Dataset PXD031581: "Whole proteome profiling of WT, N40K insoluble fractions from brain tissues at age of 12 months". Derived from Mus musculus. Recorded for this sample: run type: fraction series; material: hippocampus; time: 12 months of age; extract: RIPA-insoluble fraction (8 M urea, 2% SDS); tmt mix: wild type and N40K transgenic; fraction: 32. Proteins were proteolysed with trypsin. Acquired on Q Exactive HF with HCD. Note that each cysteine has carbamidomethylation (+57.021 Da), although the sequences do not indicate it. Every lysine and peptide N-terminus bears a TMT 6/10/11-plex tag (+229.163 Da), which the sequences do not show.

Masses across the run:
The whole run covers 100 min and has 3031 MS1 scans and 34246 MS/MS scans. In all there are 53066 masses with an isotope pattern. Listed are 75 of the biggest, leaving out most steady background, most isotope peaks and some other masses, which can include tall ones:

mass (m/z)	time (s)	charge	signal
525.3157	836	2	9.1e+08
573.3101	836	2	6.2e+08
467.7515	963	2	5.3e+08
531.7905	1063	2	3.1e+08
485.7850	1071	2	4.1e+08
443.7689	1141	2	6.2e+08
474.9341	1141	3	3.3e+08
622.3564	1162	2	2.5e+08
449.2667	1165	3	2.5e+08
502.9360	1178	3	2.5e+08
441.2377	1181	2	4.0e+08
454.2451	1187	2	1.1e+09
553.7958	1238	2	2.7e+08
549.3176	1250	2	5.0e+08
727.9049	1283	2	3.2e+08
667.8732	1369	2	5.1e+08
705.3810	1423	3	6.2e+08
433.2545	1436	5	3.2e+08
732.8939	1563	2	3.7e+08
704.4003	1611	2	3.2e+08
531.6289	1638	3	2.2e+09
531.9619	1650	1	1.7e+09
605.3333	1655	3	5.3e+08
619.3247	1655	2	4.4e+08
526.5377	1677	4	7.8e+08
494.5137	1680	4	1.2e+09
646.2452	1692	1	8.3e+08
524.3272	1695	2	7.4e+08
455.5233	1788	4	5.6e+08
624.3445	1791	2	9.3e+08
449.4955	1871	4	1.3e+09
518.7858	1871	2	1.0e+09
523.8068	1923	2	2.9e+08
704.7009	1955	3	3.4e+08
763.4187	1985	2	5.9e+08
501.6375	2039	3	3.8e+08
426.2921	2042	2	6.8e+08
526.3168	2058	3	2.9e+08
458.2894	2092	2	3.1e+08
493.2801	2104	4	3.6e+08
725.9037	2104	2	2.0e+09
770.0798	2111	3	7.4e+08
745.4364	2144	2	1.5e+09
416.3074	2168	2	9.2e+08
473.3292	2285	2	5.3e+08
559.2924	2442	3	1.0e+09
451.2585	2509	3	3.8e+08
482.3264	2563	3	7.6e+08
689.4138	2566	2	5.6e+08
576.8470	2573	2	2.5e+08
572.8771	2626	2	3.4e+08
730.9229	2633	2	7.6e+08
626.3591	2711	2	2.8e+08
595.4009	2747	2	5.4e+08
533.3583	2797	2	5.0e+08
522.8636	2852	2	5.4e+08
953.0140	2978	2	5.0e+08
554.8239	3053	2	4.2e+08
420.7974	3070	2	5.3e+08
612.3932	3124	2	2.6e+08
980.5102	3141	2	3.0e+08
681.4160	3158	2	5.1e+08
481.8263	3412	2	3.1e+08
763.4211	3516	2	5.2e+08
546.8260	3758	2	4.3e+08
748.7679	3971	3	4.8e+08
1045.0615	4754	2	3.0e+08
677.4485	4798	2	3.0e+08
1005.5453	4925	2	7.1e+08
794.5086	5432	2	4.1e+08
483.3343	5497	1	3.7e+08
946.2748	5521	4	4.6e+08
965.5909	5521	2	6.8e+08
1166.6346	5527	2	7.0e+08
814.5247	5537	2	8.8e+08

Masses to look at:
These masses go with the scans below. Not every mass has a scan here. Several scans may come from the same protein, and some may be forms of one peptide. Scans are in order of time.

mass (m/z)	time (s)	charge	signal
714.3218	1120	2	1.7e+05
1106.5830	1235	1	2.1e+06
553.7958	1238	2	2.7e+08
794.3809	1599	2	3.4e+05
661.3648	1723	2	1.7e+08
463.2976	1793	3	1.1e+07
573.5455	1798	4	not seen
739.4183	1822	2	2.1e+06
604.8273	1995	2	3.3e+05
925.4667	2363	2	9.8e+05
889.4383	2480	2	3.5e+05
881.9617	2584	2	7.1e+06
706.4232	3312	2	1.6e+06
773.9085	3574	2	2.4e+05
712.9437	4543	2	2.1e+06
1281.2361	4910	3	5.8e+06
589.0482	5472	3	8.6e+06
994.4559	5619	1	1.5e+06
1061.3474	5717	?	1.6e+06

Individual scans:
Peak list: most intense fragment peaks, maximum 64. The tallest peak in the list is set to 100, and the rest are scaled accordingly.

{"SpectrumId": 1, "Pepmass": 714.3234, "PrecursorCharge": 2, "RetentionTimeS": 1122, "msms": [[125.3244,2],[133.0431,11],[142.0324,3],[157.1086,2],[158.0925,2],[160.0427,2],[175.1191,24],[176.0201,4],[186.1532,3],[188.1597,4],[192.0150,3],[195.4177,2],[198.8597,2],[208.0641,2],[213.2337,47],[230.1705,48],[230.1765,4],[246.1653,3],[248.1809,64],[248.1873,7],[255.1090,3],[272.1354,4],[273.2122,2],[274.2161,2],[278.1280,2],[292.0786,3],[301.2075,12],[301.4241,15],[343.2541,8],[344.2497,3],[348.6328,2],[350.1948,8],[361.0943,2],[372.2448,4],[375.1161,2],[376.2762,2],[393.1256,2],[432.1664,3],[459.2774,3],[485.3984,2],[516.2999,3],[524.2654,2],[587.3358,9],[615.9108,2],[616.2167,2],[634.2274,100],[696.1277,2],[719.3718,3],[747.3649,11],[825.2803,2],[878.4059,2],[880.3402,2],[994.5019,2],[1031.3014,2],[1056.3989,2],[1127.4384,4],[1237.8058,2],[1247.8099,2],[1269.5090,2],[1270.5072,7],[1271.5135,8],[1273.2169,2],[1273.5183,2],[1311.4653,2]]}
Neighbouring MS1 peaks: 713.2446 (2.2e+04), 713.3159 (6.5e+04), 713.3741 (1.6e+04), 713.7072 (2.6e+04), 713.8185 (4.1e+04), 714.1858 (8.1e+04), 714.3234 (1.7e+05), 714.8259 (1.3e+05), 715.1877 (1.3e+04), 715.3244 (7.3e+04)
Top hit: AASGACMTCNR
ID confidence: 0.99
Alternatives: none found
Explained peaks:
  230.17 whole tag
  175.12 y1
  301.21 b1
  747.36 b6
  133.04 immonium C(cam)
  587.34 b5
  272.14 y2-NH3
  372.24 b2
  1127.44 y10
  516.30 b4
  344.25 a2
  719.37 a6
  459.28 b3
  432.17 y3-NH3
  273.21 a1
  158.09 y1-NH3
  1056.40 y9
  878.41 b7
  157.11 y1-H2O

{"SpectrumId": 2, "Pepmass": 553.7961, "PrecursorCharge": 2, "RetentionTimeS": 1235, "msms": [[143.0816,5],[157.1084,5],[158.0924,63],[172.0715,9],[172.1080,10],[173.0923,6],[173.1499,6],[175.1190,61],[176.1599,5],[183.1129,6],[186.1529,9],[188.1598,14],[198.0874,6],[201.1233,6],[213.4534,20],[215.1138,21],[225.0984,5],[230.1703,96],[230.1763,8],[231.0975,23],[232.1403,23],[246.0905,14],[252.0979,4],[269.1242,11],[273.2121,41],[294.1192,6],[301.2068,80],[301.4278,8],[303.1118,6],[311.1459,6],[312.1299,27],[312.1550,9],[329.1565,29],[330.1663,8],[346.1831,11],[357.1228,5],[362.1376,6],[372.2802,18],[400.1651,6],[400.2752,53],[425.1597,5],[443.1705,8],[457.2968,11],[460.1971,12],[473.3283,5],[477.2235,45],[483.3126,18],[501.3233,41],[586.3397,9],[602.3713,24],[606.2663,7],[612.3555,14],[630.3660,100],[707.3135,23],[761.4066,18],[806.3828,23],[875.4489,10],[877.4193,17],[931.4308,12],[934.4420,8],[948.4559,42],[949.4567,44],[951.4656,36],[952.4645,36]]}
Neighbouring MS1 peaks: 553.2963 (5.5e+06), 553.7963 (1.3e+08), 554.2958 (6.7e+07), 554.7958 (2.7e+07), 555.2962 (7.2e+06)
Top hit: AVTEMNGR
ID confidence: 0.99
Alternatives: none found
Explained peaks:
  630.37 b4
  230.17 whole tag
  301.21 b1
  158.09 y1-NH3
  175.12 y1
  400.28 b2
  477.22 y4
  501.32 b3
  273.21 a1
  329.16 y3-NH3
  602.37 a4
  231.10 internal TE
  707.31 y6
  806.38 y7
  232.14 y2
  215.11 y2-NH3
  372.28 a2
  761.41 b5
  483.31 b3-H2O
  246.09 internal MN
  612.36 b4-H2O
  460.20 y4-NH3
  346.18 y3
  875.45 b6
  312.16 internal VTE-H2O
  172.07 internal NG
  330.17 internal VTE
  606.27 y5
  362.14 internal TEM
  303.11 internal MNG
  183.11 internal VT-H2O
  201.12 internal VT
  473.33 a3
  157.11 y1-H2O

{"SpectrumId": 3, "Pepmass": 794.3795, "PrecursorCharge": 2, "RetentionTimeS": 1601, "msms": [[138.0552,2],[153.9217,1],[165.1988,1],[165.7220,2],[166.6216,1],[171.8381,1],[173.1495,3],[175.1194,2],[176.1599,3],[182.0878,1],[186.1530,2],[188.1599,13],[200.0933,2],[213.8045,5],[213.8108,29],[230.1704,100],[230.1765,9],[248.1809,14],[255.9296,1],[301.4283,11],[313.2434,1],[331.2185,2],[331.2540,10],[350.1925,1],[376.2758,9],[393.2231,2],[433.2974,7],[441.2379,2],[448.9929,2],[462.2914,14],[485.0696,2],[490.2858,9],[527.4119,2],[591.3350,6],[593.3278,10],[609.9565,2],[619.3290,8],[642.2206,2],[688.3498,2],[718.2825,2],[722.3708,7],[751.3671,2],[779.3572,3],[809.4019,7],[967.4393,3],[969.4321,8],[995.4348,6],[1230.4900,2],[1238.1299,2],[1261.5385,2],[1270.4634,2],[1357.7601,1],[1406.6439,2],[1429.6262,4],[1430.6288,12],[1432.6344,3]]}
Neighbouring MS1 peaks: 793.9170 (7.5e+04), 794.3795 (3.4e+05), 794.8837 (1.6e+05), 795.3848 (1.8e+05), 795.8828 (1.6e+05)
Top hit: PYECSECGK
ID confidence: 0.85
Alternatives: PYECDTCGK [0.10]
The evidence is split between these peptides.
Explained peaks for the leading candidate:
  230.17 whole tag
  462.29 a2
  593.33 y3
  376.28 y1
  490.29 b2
  619.33 b3
  969.43 y6
  433.30 y2
  722.37 y4
  809.40 y5
  591.34 a3
  995.43 b6
  967.44 a6
  779.36 b4
  1261.54 y8
  751.37 a4

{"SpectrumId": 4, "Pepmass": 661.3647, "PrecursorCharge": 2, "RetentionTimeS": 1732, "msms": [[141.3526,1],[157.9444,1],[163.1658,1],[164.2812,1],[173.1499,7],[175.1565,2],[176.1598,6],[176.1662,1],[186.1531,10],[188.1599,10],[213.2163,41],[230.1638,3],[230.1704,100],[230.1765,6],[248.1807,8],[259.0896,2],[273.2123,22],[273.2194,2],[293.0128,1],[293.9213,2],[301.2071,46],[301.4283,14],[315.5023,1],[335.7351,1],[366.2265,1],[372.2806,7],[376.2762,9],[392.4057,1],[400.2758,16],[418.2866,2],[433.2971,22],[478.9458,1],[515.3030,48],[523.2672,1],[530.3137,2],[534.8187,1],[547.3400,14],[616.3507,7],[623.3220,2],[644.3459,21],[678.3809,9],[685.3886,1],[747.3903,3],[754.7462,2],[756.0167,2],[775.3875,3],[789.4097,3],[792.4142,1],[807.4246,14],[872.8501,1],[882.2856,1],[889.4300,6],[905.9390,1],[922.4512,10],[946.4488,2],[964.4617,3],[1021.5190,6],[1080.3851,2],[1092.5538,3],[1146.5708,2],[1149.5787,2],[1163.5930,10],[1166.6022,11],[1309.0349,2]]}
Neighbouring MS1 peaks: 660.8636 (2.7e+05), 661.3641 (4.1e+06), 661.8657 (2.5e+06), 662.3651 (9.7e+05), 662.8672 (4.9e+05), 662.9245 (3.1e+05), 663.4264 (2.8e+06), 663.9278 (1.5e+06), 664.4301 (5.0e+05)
Top hit: AVDEMNGK
ID confidence: 0.99
Alternatives: none found
Explained peaks:
  230.17 whole tag
  515.30 b3
  301.21 b1
  273.21 a1
  433.30 y2
  644.35 b4
  400.28 b2
  807.42 y5
  547.34 y3
  922.45 y6
  678.38 y4
  376.28 y1
  616.35 a4
  372.28 a2
  889.43 b6
  1021.52 y7
  775.39 b5
  747.39 a5
  789.41 y5-H2O
  530.31 y3-NH3
  946.45 b7

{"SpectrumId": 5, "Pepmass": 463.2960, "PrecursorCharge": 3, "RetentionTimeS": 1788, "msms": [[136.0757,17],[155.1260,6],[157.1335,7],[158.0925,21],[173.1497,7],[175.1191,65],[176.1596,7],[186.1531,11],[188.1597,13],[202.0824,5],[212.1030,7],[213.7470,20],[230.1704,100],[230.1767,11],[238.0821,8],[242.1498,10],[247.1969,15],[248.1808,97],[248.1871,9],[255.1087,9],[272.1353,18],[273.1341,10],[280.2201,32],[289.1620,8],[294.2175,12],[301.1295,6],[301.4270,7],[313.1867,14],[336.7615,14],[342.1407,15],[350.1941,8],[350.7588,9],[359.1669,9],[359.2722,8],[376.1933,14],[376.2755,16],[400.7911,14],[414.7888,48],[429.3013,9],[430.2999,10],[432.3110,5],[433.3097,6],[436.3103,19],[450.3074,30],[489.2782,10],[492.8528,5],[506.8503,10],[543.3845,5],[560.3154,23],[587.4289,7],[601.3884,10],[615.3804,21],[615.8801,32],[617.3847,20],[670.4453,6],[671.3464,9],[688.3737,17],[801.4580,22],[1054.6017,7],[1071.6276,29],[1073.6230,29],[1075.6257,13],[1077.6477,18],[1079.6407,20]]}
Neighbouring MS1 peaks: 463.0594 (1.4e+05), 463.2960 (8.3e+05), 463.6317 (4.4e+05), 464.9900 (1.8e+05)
Top hit: KLQALSNR
ID confidence: 0.90
Alternatives: none found
Explained peaks:
  230.17 whole tag
  175.12 y1
  414.79 b3++
  450.31 b4++
  560.32 y5
  801.46 y7
  158.09 y1-NH3
  272.14 y2-NH3
  688.37 y6
  376.19 y3
  313.19 internal LQA
  294.22 b1++
  506.85 b5++
  489.28 y4
  359.17 y3-NH3
  350.76 b2++
  671.35 y6-NH3
  289.16 y2
  587.43 b1

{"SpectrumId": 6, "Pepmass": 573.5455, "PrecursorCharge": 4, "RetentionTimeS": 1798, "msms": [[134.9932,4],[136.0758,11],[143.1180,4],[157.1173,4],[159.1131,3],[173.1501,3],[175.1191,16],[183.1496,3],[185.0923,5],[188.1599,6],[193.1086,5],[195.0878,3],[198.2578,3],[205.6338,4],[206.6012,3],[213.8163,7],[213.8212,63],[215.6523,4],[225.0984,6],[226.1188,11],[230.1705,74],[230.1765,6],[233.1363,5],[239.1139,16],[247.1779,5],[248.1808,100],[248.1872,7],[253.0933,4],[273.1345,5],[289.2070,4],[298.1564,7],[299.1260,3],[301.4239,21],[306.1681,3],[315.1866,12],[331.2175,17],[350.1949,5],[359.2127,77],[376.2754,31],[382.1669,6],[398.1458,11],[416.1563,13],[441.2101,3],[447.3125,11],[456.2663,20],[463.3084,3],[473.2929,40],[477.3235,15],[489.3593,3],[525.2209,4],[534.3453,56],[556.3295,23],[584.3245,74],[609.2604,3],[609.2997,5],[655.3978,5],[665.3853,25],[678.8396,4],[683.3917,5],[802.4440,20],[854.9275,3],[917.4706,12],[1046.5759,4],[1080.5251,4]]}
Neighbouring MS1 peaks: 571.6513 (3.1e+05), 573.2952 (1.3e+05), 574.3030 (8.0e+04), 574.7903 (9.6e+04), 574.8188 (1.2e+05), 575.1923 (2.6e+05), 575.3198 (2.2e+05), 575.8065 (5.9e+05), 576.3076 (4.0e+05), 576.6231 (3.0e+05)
Top hit: EPQVSTTTHYN(+0.98)HMGTK with an M+1 precursor
ID confidence: 0.90
Alternatives: none found
Explained peaks:
  359.21 b1
  584.32 b3
  230.17 whole tag
  534.35 y3
  376.28 y1
  665.39 y4
  556.33 a3
  802.44 y5
  456.27 b2
  331.22 a1
  239.11 internal TH
  477.32 y2
  416.16 internal HYN(+0.98)
  917.47 y6
  136.08 immonium Y
  226.12 internal PQ
  225.10 internal N(+0.98)H-CO
  683.39 b4
  655.40 a4
  609.30 y8++
  253.09 internal N(+0.98)H
  678.84 b10-NH3++
  1080.53 y7
  441.21 internal TTTH

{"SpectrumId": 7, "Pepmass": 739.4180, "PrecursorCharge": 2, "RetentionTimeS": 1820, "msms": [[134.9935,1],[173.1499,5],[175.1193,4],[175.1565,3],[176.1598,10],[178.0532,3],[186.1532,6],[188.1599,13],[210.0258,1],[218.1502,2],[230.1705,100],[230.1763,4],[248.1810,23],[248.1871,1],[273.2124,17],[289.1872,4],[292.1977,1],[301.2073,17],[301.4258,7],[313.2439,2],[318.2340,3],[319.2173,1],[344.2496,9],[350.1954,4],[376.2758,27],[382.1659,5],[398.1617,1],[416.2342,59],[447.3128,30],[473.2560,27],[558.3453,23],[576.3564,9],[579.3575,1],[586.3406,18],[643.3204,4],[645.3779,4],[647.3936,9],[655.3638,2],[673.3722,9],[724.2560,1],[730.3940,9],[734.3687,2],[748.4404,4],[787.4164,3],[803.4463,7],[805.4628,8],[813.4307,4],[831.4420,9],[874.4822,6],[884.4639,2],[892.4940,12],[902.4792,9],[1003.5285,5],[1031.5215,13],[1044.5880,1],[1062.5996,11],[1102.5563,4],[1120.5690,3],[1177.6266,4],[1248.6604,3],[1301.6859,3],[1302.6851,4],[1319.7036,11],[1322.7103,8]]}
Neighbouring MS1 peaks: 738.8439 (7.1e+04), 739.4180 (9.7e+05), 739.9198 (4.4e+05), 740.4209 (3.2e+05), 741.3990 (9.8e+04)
Top hit: ADGLSGTAEAK
ID confidence: 0.99
Alternatives: none found
Explained peaks:
  230.17 whole tag
  416.23 b2
  447.31 y2
  473.26 b3
  376.28 y1
  558.35 y3-H2O
  586.34 b4
  301.21 b1
  273.21 a1
  1031.52 b9
  892.49 y7
  1062.60 y9
  576.36 y3
  730.39 b6
  647.39 y4
  831.44 b7
  902.48 b8
  673.37 b5
  805.46 y6
  803.45 a7
  874.48 y7-H2O
  1003.53 a9
  1177.63 y10
  645.38 a5
  813.43 b7-H2O
  1102.56 b10
  748.44 y5
  655.36 b5-H2O
  884.46 b8-H2O
  1044.59 y9-H2O

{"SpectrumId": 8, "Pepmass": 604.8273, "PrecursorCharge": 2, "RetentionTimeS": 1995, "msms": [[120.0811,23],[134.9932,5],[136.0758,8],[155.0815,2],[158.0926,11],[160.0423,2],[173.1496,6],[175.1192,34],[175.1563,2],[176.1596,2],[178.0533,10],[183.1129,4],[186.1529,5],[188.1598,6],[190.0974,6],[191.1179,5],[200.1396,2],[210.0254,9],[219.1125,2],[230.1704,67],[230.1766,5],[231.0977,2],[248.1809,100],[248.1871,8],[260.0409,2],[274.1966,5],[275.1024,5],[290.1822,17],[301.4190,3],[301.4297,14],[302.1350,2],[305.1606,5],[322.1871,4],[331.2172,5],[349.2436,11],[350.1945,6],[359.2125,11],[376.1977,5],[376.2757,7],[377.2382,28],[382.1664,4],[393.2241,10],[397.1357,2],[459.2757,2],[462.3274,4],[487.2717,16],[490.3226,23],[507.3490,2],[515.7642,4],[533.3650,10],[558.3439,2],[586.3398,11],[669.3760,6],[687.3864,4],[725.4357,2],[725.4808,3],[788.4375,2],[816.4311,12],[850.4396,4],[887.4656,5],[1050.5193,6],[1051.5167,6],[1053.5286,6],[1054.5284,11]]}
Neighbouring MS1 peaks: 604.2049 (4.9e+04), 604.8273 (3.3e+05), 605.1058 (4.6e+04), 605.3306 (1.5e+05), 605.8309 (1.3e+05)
Top hit: EQVTEAFR
ID confidence: 0.99
Alternatives: none found
Explained peaks:
  230.17 whole tag
  175.12 y1
  120.08 immonium F
  487.27 b2
  816.43 b5
  359.21 b1
  158.09 y1-NH3
  586.34 b3
  393.22 y3
  669.38 b4-H2O
  887.47 b6
  331.22 a1
  376.20 y3-NH3
  305.16 y2-NH3
  850.44 y7
  322.19 y2
  687.39 b4
  558.34 a3
  788.44 a5
  459.28 a2
  302.14 internal TEA

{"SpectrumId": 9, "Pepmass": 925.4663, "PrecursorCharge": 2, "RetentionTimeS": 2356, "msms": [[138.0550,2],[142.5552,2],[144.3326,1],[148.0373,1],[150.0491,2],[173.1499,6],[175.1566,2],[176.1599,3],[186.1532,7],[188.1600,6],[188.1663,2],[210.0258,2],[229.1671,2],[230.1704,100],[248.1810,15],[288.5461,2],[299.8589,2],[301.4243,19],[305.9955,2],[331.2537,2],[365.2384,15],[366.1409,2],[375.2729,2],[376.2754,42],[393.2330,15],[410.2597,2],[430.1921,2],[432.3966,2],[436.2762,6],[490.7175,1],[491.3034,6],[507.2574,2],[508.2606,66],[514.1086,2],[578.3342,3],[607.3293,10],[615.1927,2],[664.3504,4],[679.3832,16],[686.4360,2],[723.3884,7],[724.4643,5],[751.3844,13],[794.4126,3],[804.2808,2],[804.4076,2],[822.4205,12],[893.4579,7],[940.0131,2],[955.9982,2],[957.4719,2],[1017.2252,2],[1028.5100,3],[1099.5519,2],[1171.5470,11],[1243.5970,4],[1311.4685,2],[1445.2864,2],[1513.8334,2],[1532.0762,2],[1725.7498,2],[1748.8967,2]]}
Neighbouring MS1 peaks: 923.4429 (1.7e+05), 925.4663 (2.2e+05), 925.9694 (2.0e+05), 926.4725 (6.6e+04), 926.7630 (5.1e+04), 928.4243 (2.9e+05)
Top hit: YDVGSAAYDTSDK
ID confidence: 0.99
Alternatives: none found
Explained peaks:
  230.17 whole tag
  508.26 b2
  376.28 y1
  679.38 y4
  393.23 b1
  365.24 a1
  751.38 b5
  822.42 b6
  1171.55 b9
  607.33 b3
  893.46 b7
  723.39 a5
  491.30 y2
  664.35 b4
  1243.60 y10
  578.33 y3
  794.41 y5
  1028.51 y7
  957.47 y6
  804.41 b6-H2O
  1099.55 y8

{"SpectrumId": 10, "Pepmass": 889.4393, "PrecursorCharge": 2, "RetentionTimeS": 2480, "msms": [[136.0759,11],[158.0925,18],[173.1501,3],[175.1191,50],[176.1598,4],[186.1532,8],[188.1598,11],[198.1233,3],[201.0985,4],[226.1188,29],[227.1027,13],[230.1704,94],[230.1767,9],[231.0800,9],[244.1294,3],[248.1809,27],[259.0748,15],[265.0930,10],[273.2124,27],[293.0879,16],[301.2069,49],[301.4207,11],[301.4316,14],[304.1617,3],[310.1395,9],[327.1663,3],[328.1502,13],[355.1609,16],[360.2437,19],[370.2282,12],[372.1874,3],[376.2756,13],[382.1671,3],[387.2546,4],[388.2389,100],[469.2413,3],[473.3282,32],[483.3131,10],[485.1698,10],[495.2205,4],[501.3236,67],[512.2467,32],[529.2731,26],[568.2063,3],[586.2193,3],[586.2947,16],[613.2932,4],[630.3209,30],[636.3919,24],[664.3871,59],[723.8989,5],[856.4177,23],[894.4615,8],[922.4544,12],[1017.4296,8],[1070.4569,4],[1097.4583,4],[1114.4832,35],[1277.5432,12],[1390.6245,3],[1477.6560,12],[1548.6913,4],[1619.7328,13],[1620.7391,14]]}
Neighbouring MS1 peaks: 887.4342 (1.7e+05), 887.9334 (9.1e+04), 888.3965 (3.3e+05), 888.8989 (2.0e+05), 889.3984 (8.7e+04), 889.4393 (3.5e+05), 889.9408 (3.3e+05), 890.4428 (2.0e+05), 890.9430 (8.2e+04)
Top hit: no peptide assigned

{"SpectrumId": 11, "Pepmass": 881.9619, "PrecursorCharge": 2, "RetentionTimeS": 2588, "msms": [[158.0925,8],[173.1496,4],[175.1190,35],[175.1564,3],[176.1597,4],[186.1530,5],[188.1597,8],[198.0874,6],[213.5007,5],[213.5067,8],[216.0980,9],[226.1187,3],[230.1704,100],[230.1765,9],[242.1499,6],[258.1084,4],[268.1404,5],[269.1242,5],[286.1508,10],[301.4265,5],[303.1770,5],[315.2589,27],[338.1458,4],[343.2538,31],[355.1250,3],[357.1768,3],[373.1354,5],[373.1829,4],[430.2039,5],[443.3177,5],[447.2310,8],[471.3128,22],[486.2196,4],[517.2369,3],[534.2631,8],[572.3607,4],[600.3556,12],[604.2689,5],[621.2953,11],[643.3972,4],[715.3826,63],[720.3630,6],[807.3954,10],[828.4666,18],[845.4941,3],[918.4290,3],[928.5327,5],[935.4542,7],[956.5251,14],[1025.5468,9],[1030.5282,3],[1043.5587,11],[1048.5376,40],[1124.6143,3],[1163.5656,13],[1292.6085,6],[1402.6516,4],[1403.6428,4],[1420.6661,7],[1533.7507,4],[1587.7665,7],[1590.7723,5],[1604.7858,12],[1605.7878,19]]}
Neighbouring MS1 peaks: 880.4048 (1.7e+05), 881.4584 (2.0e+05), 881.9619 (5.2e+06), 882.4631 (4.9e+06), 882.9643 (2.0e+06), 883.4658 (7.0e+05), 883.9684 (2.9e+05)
Top hit: LQEDLQSVSSGSQR
ID confidence: 0.99
Alternatives: none found
Explained peaks:
  230.17 whole tag
  715.38 b4
  1048.54 y10
  175.12 y1
  343.25 b1
  315.26 a1
  471.31 b2
  828.47 b5
  956.53 b6
  1163.57 y11
  600.36 b3
  1043.56 b7
  621.30 y6
  807.40 y8
  286.15 y2-NH3
  216.10 internal QS
  1025.55 b7-H2O
  158.09 y1-NH3
  447.23 y4
  534.26 y5
  935.45 y9
  1420.67 y13
  1292.61 y12
  198.09 internal QS-H2O
  242.15 internal LQ
  720.36 y7
  604.27 y6-NH3
  373.14 internal QED
  928.53 a6
  443.32 a2
  303.18 y2
  430.20 y4-NH3
  572.36 a3
  1403.64 y13-NH3
  1402.65 y13-H2O
  258.11 internal QE
  373.18 y3-NH3
  486.22 internal QEDL
  517.24 y5-NH3
  918.43 y9-NH3
  1124.61 b8-H2O
  1030.53 y10-H2O
  357.18 internal DLQ
  355.13 internal QED-H2O

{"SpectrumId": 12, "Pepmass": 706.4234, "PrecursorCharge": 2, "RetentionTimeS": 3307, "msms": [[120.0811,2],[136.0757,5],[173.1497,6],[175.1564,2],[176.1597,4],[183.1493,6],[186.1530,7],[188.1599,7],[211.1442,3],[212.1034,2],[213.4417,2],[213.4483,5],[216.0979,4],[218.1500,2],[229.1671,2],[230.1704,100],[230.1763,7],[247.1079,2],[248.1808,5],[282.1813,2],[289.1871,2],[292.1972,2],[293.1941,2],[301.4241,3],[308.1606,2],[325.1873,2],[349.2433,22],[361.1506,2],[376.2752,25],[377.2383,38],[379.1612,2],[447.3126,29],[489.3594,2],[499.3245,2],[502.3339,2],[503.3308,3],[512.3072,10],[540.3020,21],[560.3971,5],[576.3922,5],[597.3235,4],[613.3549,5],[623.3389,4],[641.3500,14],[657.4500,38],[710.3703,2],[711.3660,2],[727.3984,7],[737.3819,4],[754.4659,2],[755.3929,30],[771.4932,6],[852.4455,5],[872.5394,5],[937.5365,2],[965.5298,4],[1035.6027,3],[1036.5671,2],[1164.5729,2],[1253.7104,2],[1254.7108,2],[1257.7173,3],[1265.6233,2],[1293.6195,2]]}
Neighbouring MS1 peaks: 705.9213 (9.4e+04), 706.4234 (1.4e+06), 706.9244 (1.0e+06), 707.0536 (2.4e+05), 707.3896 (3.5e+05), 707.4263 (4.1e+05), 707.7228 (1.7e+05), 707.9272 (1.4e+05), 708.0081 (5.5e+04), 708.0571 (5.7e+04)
Top hit: FYTNPIAK
ID confidence: 0.99
Alternatives: none found
Explained peaks:
  230.17 whole tag
  657.45 y4
  377.24 b1
  755.39 b4
  447.31 y2
  376.28 y1
  349.24 a1
  540.30 b2
  641.35 b3
  512.31 a2
  727.40 a4
  183.15 internal PI-CO
  771.49 y5
  872.54 y6
  560.40 y3
  613.35 a3
  136.08 immonium Y
  852.45 b5
  965.53 b6
  737.38 b4-H2O
  623.34 b3-H2O
  216.10 internal TN
  1035.60 y7
  211.14 internal PI
  325.19 internal NPI
  937.54 a6
  754.47 y5-NH3
  282.18 internal PIA
  120.08 immonium F
  361.15 internal YTN-H2O
  379.16 internal YTN
  1036.57 b7
  212.10 internal NP

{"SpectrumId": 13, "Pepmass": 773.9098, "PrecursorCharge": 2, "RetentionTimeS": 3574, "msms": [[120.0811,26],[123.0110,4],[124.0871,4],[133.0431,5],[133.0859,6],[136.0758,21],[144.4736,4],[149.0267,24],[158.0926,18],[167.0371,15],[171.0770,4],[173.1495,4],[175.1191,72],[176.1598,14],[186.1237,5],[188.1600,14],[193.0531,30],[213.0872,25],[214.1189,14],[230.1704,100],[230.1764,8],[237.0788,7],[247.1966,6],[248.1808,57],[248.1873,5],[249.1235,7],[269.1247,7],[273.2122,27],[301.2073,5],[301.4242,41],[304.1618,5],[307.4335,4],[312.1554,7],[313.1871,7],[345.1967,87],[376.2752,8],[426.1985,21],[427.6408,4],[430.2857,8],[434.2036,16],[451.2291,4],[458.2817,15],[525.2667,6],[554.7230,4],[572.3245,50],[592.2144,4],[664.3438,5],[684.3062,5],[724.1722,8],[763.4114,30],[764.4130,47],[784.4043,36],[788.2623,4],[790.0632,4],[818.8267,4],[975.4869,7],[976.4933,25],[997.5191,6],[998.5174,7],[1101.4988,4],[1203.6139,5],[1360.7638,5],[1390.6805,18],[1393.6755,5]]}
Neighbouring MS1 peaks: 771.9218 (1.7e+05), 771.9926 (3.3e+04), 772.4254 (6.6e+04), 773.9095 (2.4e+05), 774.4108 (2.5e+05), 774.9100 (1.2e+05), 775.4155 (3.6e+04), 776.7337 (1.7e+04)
Top hit: DLNPDVNVFQ(+0.98)R
ID confidence: 0.99
Alternatives: none found
Explained peaks:
  230.17 whole tag
  345.20 b1
  175.12 y1
  572.32 b3
  784.40 b5
  763.41 y6
  120.08 immonium F
  426.20 internal NPDV
  158.09 y1-NH3
  434.20 y3-NH3
  458.28 b2
  430.29 a2
  313.19 internal VNV
  975.49 y8
  312.16 internal PDV
  998.52 b7 13C
  525.27 internal PDVNV
  997.52 b7
  304.16 y2
  664.34 y5
  451.23 y3

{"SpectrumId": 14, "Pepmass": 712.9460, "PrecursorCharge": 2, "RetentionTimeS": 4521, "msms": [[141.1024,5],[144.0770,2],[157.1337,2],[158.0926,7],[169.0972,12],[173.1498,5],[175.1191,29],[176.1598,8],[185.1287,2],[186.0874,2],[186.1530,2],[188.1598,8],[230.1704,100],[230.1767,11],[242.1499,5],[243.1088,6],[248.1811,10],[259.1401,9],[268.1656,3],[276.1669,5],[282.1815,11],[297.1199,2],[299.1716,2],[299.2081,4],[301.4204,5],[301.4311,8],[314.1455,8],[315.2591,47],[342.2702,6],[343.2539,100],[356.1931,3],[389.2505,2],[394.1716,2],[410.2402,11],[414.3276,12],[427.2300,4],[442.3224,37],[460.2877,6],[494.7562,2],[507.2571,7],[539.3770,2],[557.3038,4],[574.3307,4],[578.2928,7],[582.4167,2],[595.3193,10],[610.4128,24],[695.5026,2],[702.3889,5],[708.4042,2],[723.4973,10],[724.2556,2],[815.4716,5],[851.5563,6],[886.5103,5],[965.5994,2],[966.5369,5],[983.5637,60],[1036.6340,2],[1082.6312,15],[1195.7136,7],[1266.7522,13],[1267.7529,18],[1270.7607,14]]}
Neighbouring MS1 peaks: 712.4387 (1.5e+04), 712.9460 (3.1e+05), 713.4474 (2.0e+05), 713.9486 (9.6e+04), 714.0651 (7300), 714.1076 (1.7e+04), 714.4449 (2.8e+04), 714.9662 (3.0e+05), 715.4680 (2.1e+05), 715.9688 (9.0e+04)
Top hit: LVPALQNAITR
ID confidence: 0.99
Alternatives: none found
Explained peaks:
  343.25 b1
  230.17 whole tag
  983.56 y9
  315.26 a1
  442.32 b2
  175.12 y1
  610.41 b4
  1082.63 y10
  169.10 internal PA
  414.33 a2
  410.24 internal PALQ
  282.18 internal PAL
  723.50 b5
  595.32 internal PALQNA
  259.14 y2-NH3
  314.15 internal QNA
  158.09 y1-NH3
  460.29 y4
  243.11 internal QN
  851.56 b6
  966.54 y9-NH3
  702.39 y6
  276.17 y2
  141.10 internal PA-CO
  886.51 y8
  242.15 internal LQ
  815.47 y7
  557.30 y5-NH3
  427.23 internal ALQN
  574.33 y5
  268.17 internal VPA
  356.19 internal LQN
  582.42 a4
  157.13 internal AL-CO
  389.25 y3
  695.50 a5
  965.60 b7
  185.13 internal AL
  186.09 internal NA
  299.17 internal NAI
  1036.63 b8
  539.38 b3

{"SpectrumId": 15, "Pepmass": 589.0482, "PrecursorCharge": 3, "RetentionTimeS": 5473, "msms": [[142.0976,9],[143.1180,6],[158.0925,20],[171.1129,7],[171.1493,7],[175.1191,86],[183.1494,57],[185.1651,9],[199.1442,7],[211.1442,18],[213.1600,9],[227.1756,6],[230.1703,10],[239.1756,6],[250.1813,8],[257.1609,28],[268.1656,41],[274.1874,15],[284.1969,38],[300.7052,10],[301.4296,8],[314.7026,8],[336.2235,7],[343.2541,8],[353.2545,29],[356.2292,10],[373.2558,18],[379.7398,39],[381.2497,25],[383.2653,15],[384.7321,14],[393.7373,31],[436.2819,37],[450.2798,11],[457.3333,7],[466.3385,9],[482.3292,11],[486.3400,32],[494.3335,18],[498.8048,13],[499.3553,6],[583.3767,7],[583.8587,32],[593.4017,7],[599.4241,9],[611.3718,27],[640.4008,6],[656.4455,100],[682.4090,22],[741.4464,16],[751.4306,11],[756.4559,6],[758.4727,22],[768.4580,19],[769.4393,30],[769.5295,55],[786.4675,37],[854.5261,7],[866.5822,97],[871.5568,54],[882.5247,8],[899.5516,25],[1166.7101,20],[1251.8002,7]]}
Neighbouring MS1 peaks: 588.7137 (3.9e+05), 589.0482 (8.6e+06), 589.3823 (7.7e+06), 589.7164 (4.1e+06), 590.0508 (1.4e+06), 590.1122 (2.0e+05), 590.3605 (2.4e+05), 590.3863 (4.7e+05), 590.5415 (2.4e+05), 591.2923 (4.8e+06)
Top hit: LREASIPLGILVVR
ID confidence: 0.99
Alternatives: none found
Explained peaks:
  656.45 y6
  866.58 y8
  175.12 y1
  183.15 internal IP-CO
  769.53 y7
  871.56 a6
  268.17 internal PLG
  284.20 internal LGI
  786.47 b5
  583.86 b9++
  486.34 y4
  393.74 b5++
  769.44 b5-NH3
  257.16 y2-NH3
  611.37 b3-NH3
  899.55 b6
  381.25 internal IPLG
  682.41 b4-NH3
  758.47 a5
  1166.71 b9
  158.09 y1-NH3
  768.46 b5-H2O
  494.33 internal PLGIL
  373.26 y3
  211.14 internal IP
  274.19 y2
  383.27 internal GILV
  384.73 b5-H2O++
  498.80 b7++
  450.28 b6++
  482.33 b2-NH3
  356.23 y3-NH3
  230.17 whole tag
  213.16 internal LV
  599.42 y5
  185.17 internal LV-CO
  343.25 b1
  250.18 b2++
  314.70 b3++
  882.52 b6-NH3
  171.11 internal LG
  171.15 internal VV-CO
  583.38 prec-NH3+++
  199.14 internal VV
  593.40 internal PLGILV
  143.12 internal LG-CO
  640.40 b10++
  227.18 internal IL
  499.36 b2

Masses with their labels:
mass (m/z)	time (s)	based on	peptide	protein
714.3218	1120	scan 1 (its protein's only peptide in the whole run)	AASGACMTCNR	Mllt6 (rests on one peptide)
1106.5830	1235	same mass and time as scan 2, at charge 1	AVTEMNGR	Pabpc1 (or a close relative)
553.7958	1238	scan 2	AVTEMNGR	Pabpc1 (or a close relative)
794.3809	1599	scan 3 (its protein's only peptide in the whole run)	PYECSECGK	Zkscan1 (or a close relative) (rests on one peptide)
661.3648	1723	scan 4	AVDEMNGK	Pabpc1
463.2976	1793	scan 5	KLQALSNR	Git1
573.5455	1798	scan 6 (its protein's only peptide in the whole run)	EPQVSTTTHYN(+0.98)HMGTK with an M+1 precursor	Ptprz1 (rests on one peptide)
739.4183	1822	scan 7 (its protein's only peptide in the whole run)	ADGLSGTAEAK	Agap1 (rests on one peptide)
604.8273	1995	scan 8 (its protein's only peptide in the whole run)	EQVTEAFR	Itpkb (rests on one peptide)
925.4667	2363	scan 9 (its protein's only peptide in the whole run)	YDVGSAAYDTSDK	Synj2 (rests on one peptide)
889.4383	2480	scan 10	unknown	-
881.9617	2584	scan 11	LQEDLQSVSSGSQR	Dgki
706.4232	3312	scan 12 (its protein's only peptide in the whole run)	FYTNPIAK	Nup98 (rests on one peptide)
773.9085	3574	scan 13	DLNPDVNVFQ(+0.98)R	Atp6v0a1
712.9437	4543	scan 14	LVPALQNAITR	Aldh3b1 (or a close relative)
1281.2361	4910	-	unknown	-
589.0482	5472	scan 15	LREASIPLGILVVR	Dgki
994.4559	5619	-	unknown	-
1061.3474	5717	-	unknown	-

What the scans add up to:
- Scans 2 and 4: 2 peptides of Polyadenylate-binding protein 1 (Pabpc1, P29341). These scans cover residues 247-254 and 349-356 of its 636 residues. 1 of the peptides could also come from a close relative.
- Scans 11 and 15: 2 peptides of Diacylglycerol kinase iota (Dgki, D3YWQ0). These scans cover residues 741-754 and 769-782 of its 1050 residues.